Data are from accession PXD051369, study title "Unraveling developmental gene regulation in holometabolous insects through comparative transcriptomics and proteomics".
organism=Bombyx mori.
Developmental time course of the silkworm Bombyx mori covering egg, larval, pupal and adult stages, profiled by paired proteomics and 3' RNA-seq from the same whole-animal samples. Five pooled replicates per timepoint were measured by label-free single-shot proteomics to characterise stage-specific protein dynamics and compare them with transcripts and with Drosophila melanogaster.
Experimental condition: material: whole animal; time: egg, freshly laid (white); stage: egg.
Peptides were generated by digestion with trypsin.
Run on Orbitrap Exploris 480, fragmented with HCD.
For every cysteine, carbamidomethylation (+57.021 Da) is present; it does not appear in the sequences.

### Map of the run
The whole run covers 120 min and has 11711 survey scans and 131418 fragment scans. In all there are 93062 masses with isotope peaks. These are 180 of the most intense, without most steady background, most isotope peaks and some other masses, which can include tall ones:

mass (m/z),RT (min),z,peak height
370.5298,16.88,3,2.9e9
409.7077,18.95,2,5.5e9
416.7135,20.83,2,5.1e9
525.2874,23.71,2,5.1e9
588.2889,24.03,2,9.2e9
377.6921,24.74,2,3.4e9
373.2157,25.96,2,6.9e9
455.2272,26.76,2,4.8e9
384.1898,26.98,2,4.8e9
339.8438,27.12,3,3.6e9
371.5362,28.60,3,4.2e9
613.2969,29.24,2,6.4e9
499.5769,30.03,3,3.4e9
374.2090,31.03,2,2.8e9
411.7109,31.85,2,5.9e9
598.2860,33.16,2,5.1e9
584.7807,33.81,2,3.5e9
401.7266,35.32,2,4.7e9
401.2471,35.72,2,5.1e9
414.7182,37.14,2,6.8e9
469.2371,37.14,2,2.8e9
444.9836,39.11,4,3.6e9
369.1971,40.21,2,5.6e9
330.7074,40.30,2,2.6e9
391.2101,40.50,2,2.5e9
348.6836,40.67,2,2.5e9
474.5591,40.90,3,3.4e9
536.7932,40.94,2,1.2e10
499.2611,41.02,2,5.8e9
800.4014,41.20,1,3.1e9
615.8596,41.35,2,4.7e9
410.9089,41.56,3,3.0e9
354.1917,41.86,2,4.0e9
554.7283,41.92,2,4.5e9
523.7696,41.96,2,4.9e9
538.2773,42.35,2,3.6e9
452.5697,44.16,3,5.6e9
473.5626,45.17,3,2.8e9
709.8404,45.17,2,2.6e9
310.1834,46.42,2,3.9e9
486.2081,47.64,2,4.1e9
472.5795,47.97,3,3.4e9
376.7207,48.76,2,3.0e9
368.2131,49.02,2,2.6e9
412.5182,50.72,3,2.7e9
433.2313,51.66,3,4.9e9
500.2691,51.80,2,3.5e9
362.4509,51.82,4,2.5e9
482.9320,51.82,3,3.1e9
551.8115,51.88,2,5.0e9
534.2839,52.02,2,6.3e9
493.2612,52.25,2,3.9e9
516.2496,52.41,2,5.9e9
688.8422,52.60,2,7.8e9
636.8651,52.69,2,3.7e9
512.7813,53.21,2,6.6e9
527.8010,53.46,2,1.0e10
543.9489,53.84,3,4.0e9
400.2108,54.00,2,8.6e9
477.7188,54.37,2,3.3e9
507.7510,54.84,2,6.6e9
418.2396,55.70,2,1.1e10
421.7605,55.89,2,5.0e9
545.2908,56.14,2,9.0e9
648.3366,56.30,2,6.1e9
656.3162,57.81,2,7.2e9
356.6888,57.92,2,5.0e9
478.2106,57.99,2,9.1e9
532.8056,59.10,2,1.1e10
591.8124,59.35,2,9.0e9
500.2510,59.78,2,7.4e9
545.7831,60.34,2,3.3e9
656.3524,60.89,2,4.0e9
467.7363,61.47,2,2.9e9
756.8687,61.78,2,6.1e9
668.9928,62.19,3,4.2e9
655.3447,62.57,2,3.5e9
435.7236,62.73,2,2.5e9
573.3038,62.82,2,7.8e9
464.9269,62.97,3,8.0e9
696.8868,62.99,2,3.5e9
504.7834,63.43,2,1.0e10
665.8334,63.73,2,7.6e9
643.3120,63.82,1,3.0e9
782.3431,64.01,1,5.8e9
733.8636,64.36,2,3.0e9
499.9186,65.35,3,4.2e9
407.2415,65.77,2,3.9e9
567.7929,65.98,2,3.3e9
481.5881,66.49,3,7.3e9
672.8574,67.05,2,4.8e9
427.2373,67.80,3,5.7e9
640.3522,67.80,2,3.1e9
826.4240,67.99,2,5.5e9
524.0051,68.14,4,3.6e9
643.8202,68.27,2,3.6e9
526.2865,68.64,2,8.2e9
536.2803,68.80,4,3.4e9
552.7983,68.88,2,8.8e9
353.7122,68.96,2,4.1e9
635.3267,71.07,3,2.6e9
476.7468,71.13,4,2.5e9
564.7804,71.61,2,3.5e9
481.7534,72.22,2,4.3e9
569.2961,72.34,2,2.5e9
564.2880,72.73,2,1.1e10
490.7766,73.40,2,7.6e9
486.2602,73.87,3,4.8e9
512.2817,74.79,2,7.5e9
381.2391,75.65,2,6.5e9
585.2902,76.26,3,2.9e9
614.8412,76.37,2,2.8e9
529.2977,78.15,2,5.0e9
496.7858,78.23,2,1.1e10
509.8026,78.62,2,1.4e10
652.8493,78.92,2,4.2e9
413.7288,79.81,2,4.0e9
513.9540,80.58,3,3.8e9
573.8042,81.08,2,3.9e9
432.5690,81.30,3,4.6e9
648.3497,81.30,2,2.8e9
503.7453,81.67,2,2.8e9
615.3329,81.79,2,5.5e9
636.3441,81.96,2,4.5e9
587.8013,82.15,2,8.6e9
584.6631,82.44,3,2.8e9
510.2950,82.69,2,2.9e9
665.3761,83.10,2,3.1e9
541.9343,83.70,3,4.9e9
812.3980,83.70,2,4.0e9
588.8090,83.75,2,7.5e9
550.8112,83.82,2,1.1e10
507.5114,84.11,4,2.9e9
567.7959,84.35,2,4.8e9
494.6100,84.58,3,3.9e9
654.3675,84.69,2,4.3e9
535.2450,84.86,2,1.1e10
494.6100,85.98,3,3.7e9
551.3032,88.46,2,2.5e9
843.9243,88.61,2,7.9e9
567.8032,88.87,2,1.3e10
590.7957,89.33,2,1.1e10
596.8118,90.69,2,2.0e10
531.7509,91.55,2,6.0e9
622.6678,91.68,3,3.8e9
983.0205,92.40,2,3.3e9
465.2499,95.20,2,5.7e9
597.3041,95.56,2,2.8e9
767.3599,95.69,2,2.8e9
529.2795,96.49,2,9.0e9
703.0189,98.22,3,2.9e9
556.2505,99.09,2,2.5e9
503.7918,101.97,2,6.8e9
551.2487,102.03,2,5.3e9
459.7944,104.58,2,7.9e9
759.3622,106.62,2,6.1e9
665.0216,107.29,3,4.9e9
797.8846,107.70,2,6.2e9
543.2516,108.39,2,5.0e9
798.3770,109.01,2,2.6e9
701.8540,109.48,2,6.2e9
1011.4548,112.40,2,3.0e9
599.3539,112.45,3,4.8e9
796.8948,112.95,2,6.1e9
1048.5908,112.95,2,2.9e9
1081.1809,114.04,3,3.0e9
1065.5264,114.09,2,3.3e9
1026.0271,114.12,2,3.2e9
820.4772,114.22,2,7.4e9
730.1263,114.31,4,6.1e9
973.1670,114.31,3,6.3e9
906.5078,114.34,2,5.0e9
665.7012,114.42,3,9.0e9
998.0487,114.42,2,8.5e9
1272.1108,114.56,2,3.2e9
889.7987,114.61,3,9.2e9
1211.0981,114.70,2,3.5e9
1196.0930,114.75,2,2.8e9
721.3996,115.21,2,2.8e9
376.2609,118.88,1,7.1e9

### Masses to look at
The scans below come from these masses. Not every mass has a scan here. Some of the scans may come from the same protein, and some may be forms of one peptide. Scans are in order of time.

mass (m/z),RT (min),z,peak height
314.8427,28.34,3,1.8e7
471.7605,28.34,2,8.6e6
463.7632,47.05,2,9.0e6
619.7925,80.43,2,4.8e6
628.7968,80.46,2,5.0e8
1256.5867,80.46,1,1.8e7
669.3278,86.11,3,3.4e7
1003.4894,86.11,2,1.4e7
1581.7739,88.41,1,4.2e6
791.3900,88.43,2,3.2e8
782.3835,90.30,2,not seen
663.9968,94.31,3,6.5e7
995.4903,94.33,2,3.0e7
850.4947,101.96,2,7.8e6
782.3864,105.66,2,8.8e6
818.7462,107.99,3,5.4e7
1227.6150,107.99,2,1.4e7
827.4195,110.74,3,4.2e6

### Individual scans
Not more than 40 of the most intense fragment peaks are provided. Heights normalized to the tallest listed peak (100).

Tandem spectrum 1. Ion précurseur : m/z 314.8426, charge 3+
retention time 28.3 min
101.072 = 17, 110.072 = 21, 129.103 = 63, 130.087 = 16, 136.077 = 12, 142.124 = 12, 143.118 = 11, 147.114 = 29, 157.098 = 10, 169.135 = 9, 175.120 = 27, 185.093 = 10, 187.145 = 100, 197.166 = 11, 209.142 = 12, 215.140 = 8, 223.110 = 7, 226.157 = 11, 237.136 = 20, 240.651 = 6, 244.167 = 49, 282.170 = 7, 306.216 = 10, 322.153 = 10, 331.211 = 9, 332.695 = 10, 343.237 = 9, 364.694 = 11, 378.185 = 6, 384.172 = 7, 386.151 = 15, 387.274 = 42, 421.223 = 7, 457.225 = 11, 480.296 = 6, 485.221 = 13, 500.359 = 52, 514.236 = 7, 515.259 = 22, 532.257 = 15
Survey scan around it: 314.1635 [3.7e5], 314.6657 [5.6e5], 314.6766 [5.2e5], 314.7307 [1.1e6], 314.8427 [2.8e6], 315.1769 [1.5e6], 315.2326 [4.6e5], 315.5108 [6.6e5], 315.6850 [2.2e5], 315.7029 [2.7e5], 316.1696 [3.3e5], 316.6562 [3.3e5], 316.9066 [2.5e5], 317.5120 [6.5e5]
Peak annotations:
- 147.114: y1+ +K
- 244.167: y2+ +P
- 343.237: y3+ +V
- 480.296: y4+ +H
- 240.651: y4++
- 364.694: y6++ +TM[Oxidation]
- 215.140: b2+ +TI
- 129.103: y1-H2O+
- 130.087: y1-NH3+
- 226.157: y2-H2O+
- 332.695: y6-CH4SO++
- 187.145: a2+
- 384.172: int M[Oxidation]HV
- 386.151: int TM[Oxidation]H
- 485.221: int TM[Oxidation]HV
- 110.072: H immonium
What it could be:
* TITM[Oxidation]HVPK, 99%
Protein: Mitochondrial aldehyde dehydrogenase (692889, Q2F5Y9)

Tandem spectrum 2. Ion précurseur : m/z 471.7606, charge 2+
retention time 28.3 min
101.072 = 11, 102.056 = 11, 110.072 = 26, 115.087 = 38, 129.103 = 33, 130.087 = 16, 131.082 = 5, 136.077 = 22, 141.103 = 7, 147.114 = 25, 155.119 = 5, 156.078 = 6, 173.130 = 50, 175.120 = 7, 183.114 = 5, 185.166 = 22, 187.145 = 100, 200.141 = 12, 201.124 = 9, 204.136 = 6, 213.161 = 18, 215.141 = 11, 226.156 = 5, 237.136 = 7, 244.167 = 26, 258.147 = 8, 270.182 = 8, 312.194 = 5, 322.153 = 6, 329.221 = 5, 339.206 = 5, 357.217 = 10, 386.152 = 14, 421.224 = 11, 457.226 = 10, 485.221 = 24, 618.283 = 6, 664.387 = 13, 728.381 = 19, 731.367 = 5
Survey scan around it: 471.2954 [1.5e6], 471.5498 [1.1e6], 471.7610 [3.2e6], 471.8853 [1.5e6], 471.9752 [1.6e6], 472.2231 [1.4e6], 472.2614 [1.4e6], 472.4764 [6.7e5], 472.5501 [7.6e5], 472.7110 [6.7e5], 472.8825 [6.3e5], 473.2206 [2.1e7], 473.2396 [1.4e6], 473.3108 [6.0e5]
The same neutral mass as scan 1, in a different charge state and at about the same time. The peaks in common include that scan's b2+, y1+ and y2+.
Peak annotations:
- 147.114: y1+ +K
- 244.167: y2+ +P
- 728.381: y6+
- 215.141: b2+ +TI
- 129.103: y1-H2O+
- 130.087: y1-NH3+
- 226.156: y2-H2O+
- 187.145: a2+
- 386.152: int TM[Oxidation]H
- 485.221: int TM[Oxidation]HV
- 110.072: H immonium
What it could be:
* TITM[Oxidation]HVPK, 90%
Protein: Mitochondrial aldehyde dehydrogenase (692889, Q2F5Y9)

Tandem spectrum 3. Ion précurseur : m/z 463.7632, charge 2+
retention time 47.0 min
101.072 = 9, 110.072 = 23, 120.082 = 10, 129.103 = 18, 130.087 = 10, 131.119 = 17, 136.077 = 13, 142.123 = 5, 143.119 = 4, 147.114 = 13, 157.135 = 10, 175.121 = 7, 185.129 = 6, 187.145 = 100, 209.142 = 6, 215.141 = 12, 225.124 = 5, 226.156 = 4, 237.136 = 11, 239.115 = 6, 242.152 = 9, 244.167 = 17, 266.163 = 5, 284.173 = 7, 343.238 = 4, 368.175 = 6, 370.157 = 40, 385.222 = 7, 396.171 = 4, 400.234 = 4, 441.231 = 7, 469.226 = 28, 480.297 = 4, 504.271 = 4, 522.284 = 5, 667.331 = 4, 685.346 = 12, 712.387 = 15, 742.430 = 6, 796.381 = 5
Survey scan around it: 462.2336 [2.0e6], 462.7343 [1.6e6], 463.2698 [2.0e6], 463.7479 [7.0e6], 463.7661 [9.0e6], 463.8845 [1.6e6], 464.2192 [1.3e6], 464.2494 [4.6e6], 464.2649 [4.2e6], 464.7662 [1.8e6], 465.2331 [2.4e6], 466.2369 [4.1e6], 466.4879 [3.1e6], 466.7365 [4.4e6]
Compared with scan 1, the neutral mass is about 15.99 Da lighter. The peaks in common include scan 1's b2+, y1+, y2+, y3+ and y4+.
Peak annotations:
- 147.114: y1+ +K
- 244.167: y2+ +P
- 343.238: y3+ +V
- 480.297: y4+ +H
- 712.387: y6+ +TM
- 215.141: b2+ +TI
- 129.103: y1-H2O+
- 130.087: y1-NH3+
- 226.156: y2-H2O+
- 187.145: a2+
- 209.142: int HV-CO
- 237.136: int HV
- 368.175: int MHV
- 370.157: int TMH
- 469.226: int TMHV
- 110.072: H immonium
What it could be:
* TITMHVPK, 99%
Protein: Mitochondrial aldehyde dehydrogenase (692889, Q2F5Y9)

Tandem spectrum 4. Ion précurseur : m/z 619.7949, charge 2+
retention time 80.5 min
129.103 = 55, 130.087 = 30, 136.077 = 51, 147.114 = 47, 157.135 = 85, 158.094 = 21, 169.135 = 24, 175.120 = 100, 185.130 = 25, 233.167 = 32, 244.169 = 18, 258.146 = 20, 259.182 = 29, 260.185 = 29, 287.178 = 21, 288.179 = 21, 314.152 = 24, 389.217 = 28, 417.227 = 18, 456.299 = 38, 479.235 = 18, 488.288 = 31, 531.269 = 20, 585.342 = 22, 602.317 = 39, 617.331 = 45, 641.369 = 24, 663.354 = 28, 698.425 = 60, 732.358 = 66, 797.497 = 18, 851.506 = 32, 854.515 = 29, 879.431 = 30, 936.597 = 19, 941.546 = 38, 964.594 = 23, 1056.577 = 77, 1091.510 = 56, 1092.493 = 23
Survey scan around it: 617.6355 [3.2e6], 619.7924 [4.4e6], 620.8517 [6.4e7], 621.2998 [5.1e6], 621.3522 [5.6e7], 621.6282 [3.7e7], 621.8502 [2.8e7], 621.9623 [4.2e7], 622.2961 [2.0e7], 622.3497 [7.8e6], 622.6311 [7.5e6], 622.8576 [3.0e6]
Peak annotations:
- 175.120: y1+ +R
- 389.217: y3+ +VD
- 488.288: y4+ +V
- 617.331: y5+ +E
- 732.358: y6+ +D
- 879.431: y7+ +F
- 1091.510: y9+ +ET[Dehydrated]
- 158.094: y1-NH3+
What it could be:
* FET[Dehydrated]FDEVVDR, 55%
* FE[Dehydrated]TFDEVVDR, 30%
Protein: Mitochondrial aldehyde dehydrogenase (692889, Q2F5Y9)

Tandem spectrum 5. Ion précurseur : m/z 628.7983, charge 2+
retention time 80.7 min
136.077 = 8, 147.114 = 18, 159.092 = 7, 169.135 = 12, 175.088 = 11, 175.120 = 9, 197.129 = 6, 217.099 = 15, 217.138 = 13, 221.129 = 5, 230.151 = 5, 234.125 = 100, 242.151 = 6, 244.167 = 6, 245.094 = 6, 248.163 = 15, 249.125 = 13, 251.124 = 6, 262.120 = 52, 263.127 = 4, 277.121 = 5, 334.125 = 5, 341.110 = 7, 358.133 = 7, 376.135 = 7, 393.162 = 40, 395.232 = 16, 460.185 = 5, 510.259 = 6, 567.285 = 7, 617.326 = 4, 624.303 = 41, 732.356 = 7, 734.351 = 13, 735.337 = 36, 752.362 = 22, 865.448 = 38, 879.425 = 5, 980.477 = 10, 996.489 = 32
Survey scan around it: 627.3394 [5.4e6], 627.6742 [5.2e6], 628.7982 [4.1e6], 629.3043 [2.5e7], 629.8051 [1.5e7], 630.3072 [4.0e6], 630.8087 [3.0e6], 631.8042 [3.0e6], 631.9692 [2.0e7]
Peak annotations:
- 175.120: y1+ +R
- 617.326: y5+
- 732.356: y6+ +D
- 879.425: y7+ +F
- 980.477: y8+ +T
- 277.121: b2+ +FE
- 249.125: a2+
What it could be:
* FETFDEVVDR, 90%
Protein: Mitochondrial aldehyde dehydrogenase (692889, Q2F5Y9)

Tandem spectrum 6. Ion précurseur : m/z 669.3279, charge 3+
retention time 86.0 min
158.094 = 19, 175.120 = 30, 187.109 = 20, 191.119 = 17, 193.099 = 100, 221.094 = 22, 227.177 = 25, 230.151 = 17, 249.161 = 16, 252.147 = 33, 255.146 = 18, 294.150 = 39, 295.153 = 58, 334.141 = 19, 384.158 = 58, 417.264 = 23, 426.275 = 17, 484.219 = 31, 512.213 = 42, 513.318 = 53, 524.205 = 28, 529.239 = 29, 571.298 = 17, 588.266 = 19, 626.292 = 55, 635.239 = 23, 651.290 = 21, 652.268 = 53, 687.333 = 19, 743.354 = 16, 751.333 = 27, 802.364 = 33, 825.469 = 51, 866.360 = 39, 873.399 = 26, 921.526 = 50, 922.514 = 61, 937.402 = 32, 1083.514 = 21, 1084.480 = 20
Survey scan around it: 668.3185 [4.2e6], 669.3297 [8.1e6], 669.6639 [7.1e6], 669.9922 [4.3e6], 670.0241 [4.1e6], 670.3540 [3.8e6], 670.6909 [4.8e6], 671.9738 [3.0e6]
Peak annotations:
- 294.150: y2+ +M[Oxidation]K
- 524.205: y4+ +DD
- 652.268: y5+ +Q
- 751.333: y6+ +V
- 866.360: y7+ +D
- 937.402: y8+ +A
- 1084.480: y9+ +F
- 221.094: b2+ +GY
- 384.158: b3+ +Y
- 922.514: b8+
- 230.151: y2-CH4SO+
- 588.266: y5-CH4SO+
- 635.239: y5-NH3+
- 687.333: y6-CH4SO+
- 802.364: y7-CH4SO+
- 873.399: y8-CH4SO+
- 193.099: a2+
- 334.141: int FAD
- 426.275: int KPTV
What it could be:
* GYYIKPTVFADVQDDM[Oxidation]K, 99%
Protein: Mitochondrial aldehyde dehydrogenase (692889, Q2F5Y9)

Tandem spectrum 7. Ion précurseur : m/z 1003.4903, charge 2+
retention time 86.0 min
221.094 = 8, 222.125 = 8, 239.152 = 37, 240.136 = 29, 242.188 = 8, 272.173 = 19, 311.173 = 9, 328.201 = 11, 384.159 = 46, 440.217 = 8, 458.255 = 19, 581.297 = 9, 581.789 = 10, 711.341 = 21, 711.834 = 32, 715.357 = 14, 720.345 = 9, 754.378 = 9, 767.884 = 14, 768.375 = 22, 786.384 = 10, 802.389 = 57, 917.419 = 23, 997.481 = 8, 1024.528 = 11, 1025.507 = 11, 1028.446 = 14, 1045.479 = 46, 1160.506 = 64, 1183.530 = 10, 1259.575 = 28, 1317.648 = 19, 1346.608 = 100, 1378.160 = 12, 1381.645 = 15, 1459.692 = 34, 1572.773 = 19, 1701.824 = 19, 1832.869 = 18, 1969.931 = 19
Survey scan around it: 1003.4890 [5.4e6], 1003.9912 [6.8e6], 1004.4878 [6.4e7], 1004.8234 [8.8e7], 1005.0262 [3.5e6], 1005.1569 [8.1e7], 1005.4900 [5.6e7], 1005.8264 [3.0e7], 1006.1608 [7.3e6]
Peak annotations:
- 1183.530: y10+
- 1381.645: y12+ +PT
- 221.094: b2+ +GY
- 384.159: b3+ +Y
What it could be:
* GYYIKPTVFADVQDDM[Oxidation]K, 90%
Protein: Mitochondrial aldehyde dehydrogenase (692889, Q2F5Y9)

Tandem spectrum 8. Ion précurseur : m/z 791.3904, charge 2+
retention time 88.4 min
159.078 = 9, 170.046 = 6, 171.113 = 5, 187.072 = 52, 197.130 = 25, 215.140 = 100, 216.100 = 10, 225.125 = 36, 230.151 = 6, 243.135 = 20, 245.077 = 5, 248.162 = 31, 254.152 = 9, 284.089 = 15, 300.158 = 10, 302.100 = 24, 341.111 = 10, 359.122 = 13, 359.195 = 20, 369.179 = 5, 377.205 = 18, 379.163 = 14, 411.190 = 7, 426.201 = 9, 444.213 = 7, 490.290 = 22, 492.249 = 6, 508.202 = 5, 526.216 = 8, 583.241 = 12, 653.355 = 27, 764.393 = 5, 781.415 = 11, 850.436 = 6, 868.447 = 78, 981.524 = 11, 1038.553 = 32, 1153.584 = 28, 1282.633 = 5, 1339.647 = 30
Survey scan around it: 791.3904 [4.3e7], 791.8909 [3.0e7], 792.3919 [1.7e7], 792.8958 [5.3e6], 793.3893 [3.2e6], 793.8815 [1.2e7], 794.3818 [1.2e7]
Peak annotations:
- 248.162: y2+ +TK
- 377.205: y3+ +E
- 490.290: y4+ +L
- 653.355: y5+ +Y
- 781.415: y6+ +Q
- 868.447: y7+ +S
- 981.524: y8+ +I
- 1038.553: y9+ +G
- 1153.584: y10+ +D
- 1282.633: y11+ +E
- 1339.647: y12+ +G
- 243.135: b2+ +EL
- 300.158: b3+ +G
- 230.151: y2-H2O+
- 359.195: y3-H2O+
- 764.393: y6-NH3+
- 850.436: y7-H2O+
- 225.125: b2-H2O+
- 411.190: b4-H2O+
- 526.216: b5-H2O+
- 583.241: b6-H2O+
- 215.140: a2+
- 159.078: int GE-CO
- 171.113: int LG
- 187.072: int GE
- 216.100: int SQ
- 245.077: int ED
- 284.089: int GED-H2O
- 302.100: int GED
- 359.122: int GEDG
- 379.163: int SQY
- 492.249: int ISQY
What it could be:
* ELGEDGISQYLETK, 99%
Protein: Mitochondrial aldehyde dehydrogenase (692889, Q2F5Y9)

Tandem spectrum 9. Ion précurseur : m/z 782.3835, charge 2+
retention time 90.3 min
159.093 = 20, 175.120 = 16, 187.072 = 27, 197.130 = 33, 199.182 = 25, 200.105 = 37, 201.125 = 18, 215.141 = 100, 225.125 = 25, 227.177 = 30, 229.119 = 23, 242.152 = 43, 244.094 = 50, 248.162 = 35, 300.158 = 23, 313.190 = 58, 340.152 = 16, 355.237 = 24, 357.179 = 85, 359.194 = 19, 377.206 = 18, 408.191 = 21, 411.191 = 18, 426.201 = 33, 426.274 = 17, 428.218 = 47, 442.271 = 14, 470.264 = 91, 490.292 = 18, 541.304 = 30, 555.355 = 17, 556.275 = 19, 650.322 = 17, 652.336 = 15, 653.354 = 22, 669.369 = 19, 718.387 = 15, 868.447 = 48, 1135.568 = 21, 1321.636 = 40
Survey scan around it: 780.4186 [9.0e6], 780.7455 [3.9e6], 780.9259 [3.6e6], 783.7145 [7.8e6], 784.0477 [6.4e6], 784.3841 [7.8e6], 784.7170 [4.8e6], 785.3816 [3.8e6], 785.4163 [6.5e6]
Compared with scan 8, the neutral mass is about 18.01 Da lighter. Shared peaks include scan 8's b3+, y2+, y3+, y4+, y5+ and y7+. Moved by the same mass: that scan's y10+ to 1135.568, y12+ to 1321.636.
Peak annotations:
- 248.162: y2+ +TK
- 377.206: y3+ +E
- 490.292: y4+ +L
- 653.354: y5+ +Y
- 868.447: y7+ +SQ
- 1135.568: y10+ +D[Dehydrated]GI
- 1321.636: y12+ +GE
- 300.158: b3+ +ELG
- 359.194: y3-H2O+
- 225.125: b2-H2O+
- 411.191: b4-H2O+
- 215.141: a2+
What it could be:
* ELGED[Dehydrated]GISQYLETK, 85%
* none of these, 15%
Protein: Mitochondrial aldehyde dehydrogenase (692889, Q2F5Y9)

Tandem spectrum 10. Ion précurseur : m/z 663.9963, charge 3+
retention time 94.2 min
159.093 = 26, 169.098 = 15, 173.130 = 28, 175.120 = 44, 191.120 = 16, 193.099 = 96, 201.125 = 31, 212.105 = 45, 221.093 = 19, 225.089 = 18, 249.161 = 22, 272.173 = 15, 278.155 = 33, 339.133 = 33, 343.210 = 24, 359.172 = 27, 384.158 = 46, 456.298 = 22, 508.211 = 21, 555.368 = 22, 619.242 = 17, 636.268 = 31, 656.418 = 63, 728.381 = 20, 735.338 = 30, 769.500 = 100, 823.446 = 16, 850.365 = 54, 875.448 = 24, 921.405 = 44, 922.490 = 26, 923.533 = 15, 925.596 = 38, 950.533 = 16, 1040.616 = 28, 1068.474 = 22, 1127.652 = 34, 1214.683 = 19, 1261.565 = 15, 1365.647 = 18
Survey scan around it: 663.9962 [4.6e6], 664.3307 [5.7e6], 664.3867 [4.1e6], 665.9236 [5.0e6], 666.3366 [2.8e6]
Compared with scan 6, this peptide measures about 15.99 Da lighter. Shared peaks include scan 6's b2+ and b3+. Moved by the same mass: scan 6's y2+ to 278.155, y4+ to 508.211, y5+ to 636.268, y6+ to 735.338, y7+ to 850.365.
Peak annotations:
- 278.155: y2+ +MK
- 508.211: y4+ +DD
- 636.268: y5+ +Q
- 735.338: y6+ +V
- 850.365: y7+ +D
- 921.405: y8+ +A
- 1068.474: y9+ +F
- 1365.647: y12+ +PTV
- 221.093: b2+ +GY
- 384.158: b3+ +Y
- 823.446: b7+
- 619.242: y5-NH3+
- 359.172: y6-H2O++
- 193.099: a2+
What it could be:
* GYYIKPTVFADVQDDMK, 99%
Protein: Mitochondrial aldehyde dehydrogenase (692889, Q2F5Y9)
Further peaks fit a co-eluting peptide: LSSDGVLTVIAPR (2+, m/z 664.39): y1+ 175.120, b2+ 201.125, y2+ 272.173, y3+ 343.210, y4+ 456.298, y5+ 555.368, y7+ 769.500, y10+ 1040.616, y11+ 1127.652, y12+ 1214.683

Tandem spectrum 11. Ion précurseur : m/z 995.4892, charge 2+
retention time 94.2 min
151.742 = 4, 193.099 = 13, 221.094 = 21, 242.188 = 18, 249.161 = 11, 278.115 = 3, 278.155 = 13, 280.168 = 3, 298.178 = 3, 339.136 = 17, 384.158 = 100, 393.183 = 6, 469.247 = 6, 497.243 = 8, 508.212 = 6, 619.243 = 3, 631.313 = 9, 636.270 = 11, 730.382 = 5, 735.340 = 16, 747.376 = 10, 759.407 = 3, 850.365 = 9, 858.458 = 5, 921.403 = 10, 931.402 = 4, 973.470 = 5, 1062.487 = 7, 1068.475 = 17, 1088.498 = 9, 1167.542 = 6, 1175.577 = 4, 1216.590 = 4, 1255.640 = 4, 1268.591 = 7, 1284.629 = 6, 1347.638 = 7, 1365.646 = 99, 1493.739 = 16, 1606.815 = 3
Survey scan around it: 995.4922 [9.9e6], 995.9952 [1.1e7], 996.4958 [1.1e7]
Same neutral mass as scan 10, in a different charge state and at about the same time. Recurring here: that scan's y2+, y4+, y5+, y6+, y7+, y8+, y9+ and y12+.
Peak annotations:
- 278.155: y2+ +MK
- 393.183: y3+ +D
- 508.212: y4+ +D
- 636.270: y5+ +Q
- 735.340: y6+ +V
- 850.365: y7+ +D
- 921.403: y8+ +A
- 1068.475: y9+ +F
- 1167.542: y10+ +V
- 1268.591: y11+ +T
- 1365.646: y12+ +P
- 1493.739: y13+ +K
- 747.376: y13++
- 1606.815: y14+ +I
- 221.094: b2+ +GY
- 384.158: b3+ +Y
- 497.243: b4+ +I
- 1255.640: b11+
- 619.243: y5-NH3+
- 1347.638: y12-H2O+
- 193.099: a2+
- 469.247: a4+
- 242.188: int IK
- 280.168: int PTV-H2O
- 298.178: int PTV
- 631.313: int PTVFAD
What it could be:
* GYYIKPTVFADVQDDMK, 99%
Protein: Mitochondrial aldehyde dehydrogenase (692889, Q2F5Y9)

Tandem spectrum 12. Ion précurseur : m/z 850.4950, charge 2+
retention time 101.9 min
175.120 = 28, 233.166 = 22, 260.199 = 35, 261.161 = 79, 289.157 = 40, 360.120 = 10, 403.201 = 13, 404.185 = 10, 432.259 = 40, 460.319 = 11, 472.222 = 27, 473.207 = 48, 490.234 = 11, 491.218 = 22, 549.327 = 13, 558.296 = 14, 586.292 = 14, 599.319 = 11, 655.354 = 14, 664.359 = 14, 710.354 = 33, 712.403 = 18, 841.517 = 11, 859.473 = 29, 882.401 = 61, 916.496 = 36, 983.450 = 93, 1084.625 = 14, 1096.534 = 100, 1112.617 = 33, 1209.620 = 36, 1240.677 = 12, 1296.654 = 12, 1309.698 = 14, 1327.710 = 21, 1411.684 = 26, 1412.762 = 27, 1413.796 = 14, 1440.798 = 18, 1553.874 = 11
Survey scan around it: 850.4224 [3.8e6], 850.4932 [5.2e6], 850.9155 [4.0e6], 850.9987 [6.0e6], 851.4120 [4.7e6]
Peak annotations:
- 260.199: y2+ +LK
- 460.319: y4+ +SI
- 841.517: y8+
- 599.319: b5+
- 712.403: b6+ +I
- 859.473: b7+ +F
- 916.496: b8+ +G
- 1112.617: b10+ +PV
- 1240.677: b11+ +Q
- 1327.710: b12+ +S
- 664.359: b12++
- 1440.798: b13+ +I
- 1553.874: b14+ +L
- 1309.698: b12-H2O+
- 655.354: b12-H2O++
- 1084.625: a10+
What it could be:
* IAREEIFGPVQSILK, 99%
Protein: Mitochondrial aldehyde dehydrogenase (692889, Q2F5Y9)

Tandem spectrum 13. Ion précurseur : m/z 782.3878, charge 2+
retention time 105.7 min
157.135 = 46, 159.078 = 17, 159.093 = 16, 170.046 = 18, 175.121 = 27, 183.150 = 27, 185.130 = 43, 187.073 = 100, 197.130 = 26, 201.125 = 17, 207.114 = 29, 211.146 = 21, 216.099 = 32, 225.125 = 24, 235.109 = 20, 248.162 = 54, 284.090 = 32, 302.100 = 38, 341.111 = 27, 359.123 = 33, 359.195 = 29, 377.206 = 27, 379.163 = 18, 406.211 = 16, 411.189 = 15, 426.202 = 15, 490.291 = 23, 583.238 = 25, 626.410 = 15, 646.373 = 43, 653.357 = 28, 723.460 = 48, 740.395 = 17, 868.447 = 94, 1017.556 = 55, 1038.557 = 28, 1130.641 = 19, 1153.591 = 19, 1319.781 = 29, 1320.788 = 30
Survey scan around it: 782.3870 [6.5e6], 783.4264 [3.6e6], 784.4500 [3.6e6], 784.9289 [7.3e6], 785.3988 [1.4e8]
Relative to scan 8, the neutral mass is about 18.01 Da lighter. Recurring here: that scan's y2+, y3+, y4+, y5+, y7+, y9+ and y10+. Moved by the same mass: scan 8's b2+ to 225.125.
Peak annotations:
- 248.162: y2+ +TK
- 377.206: y3+ +E
- 490.291: y4+ +L
- 653.357: y5+ +Y
- 868.447: y7+ +SQ
- 1038.557: y9+ +GI
- 1153.591: y10+ +D
- 225.125: b2+ +[Glu->pyro-Glu]-EL
- 411.189: b4+ +GE
- 583.238: b6+ +DG
- 359.195: y3-H2O+
- 207.114: b2-H2O+
- 197.130: a2+
- 284.090: int GED-H2O
- 302.100: int GED
- 359.123: int GEDG
- 379.163: int SQY
What it could be:
* [Glu->pyro-Glu]-ELGEDGISQYLETK, 75%
* none of these, 25%
Protein: Mitochondrial aldehyde dehydrogenase (692889, Q2F5Y9), if the peptide is right

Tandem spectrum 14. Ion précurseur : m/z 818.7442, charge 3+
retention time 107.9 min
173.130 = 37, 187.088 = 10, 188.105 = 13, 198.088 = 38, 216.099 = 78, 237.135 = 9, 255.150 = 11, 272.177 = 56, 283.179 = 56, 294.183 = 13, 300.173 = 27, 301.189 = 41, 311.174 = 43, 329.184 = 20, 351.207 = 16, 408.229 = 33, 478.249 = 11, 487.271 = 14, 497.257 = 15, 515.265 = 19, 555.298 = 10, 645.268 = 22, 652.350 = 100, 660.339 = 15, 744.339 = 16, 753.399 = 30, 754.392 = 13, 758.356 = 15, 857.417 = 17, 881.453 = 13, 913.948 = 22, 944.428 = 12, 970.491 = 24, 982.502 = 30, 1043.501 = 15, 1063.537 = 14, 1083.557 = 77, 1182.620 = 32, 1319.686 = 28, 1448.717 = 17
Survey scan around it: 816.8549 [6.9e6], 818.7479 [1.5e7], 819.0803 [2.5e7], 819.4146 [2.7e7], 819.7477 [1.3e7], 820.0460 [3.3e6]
Peak annotations:
- 294.183: y2+ +FK
- 351.207: y3+ +G
- 408.229: y4+ +G
- 555.298: y5+ +F
- 652.350: y6+ +P
- 753.399: y7+ +T
- 881.453: y8+ +Q
- 982.502: y9+ +T
- 1083.557: y10+ +T
- 1182.620: y11+ +V
- 1319.686: y12+ +H
- 660.339: y12++
- 1448.717: y13+ +E
- 913.948: y16++ +NTY
- 970.491: y17++ +I
- 1063.537: y18++ +W
- 216.099: b3+ +AGS
- 329.184: b4+ +I
- 515.265: b5+ +W
- 198.088: b3-H2O+
- 311.174: b4-H2O+
- 497.257: b5-H2O+
- 1043.501: b19-H2O++
- 188.105: a3+
- 301.189: a4+
- 487.271: a5+
- 237.135: int HV
- 272.177: int IW-CO
- 300.173: int IW
What it could be:
* AGSIWINTYEHVTTQTPFGGFK, 99%
Protein: Mitochondrial aldehyde dehydrogenase (692889, Q2F5Y9)

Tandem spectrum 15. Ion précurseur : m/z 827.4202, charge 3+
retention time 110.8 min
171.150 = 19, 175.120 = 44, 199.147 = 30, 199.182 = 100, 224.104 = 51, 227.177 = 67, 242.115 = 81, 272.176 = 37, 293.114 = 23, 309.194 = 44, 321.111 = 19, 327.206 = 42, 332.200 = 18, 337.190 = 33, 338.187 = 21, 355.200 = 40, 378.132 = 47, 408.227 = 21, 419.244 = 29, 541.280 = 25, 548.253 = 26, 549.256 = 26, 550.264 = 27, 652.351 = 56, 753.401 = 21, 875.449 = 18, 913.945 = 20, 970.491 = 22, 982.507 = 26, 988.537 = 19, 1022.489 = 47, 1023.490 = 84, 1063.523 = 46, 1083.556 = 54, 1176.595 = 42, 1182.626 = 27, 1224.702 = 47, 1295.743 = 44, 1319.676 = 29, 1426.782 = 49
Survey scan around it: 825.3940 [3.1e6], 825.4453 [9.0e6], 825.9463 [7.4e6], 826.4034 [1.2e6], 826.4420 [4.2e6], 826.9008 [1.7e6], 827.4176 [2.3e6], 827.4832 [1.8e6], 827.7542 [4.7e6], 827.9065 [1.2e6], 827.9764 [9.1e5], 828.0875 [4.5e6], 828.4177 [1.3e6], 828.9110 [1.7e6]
Relative to scan 14, the neutral mass is about 26.03 Da heavier. The peaks in common include scan 14's y7+, y9+, y10+, y11+, y12+, y16++, y17++ and y18++. Shifted by that mass: scan 14's b5+ to 541.280.
Peak annotations:
- 408.227: y4+
- 652.351: y6+ +PF
- 753.401: y7+ +T
- 982.507: y9+ +TQ
- 1083.556: y10+ +T
- 1182.626: y11+ +V
- 1319.676: y12+ +H
- 913.945: y16++
- 970.491: y17++ +I
- 1063.523: y18++ +W
- 242.115: b3+ +[Delta:H(2)C(2)]-AGS
- 355.200: b4+ +I
- 541.280: b5+ +W
- 224.104: b3-H2O+
- 337.190: b4-H2O+
- 327.206: a4+
- 338.187: int HVT
What it could be:
* [Delta:H(2)C(2)]-AGSIWINTYEHVTTQTPFGGFK, 85%
* none of these, 15%
Protein: Mitochondrial aldehyde dehydrogenase (692889, Q2F5Y9)

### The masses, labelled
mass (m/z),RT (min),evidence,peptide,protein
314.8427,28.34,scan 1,TITM[Oxidation]HVPK,Mitochondrial aldehyde dehydrogenase (Q2F5Y9)
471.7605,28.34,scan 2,TITM[Oxidation]HVPK,Mitochondrial aldehyde dehydrogenase (Q2F5Y9)
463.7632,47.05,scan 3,TITMHVPK,Mitochondrial aldehyde dehydrogenase (Q2F5Y9)
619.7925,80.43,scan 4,FET[Dehydrated]FDEVVDR (site uncertain),Mitochondrial aldehyde dehydrogenase (Q2F5Y9)
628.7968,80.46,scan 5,FETFDEVVDR,Mitochondrial aldehyde dehydrogenase (Q2F5Y9)
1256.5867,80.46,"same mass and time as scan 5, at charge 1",FETFDEVVDR,Mitochondrial aldehyde dehydrogenase (Q2F5Y9)
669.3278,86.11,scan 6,GYYIKPTVFADVQDDM[Oxidation]K,Mitochondrial aldehyde dehydrogenase (Q2F5Y9)
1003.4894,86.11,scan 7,GYYIKPTVFADVQDDM[Oxidation]K,Mitochondrial aldehyde dehydrogenase (Q2F5Y9)
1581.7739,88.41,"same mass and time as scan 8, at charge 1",ELGEDGISQYLETK,Mitochondrial aldehyde dehydrogenase (Q2F5Y9)
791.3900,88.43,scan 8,ELGEDGISQYLETK,Mitochondrial aldehyde dehydrogenase (Q2F5Y9)
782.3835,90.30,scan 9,ELGED[Dehydrated]GISQYLETK,Mitochondrial aldehyde dehydrogenase (Q2F5Y9)
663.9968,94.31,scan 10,GYYIKPTVFADVQDDMK,Mitochondrial aldehyde dehydrogenase (Q2F5Y9)
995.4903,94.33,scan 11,GYYIKPTVFADVQDDMK,Mitochondrial aldehyde dehydrogenase (Q2F5Y9)
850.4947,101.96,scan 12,IAREEIFGPVQSILK,Mitochondrial aldehyde dehydrogenase (Q2F5Y9)
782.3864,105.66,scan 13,[Glu->pyro-Glu]-ELGEDGISQYLETK (uncertain),"Mitochondrial aldehyde dehydrogenase (Q2F5Y9), if the peptide is right"
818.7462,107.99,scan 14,AGSIWINTYEHVTTQTPFGGFK,Mitochondrial aldehyde dehydrogenase (Q2F5Y9)
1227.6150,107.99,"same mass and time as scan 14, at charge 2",AGSIWINTYEHVTTQTPFGGFK,Mitochondrial aldehyde dehydrogenase (Q2F5Y9)
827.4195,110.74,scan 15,[Delta:H(2)C(2)]-AGSIWINTYEHVTTQTPFGGFK,Mitochondrial aldehyde dehydrogenase (Q2F5Y9)

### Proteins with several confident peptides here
- Scans 1, 2, 3, 4, 5, 6, 7, 8, 9, 10, 11, 12, 14 and 15: 6 peptides of Mitochondrial aldehyde dehydrogenase (692889, Q2F5Y9). These scans cover residues 365-406, 435-456 and 463-484 of its 488 residues. Scan 13 may belong here too.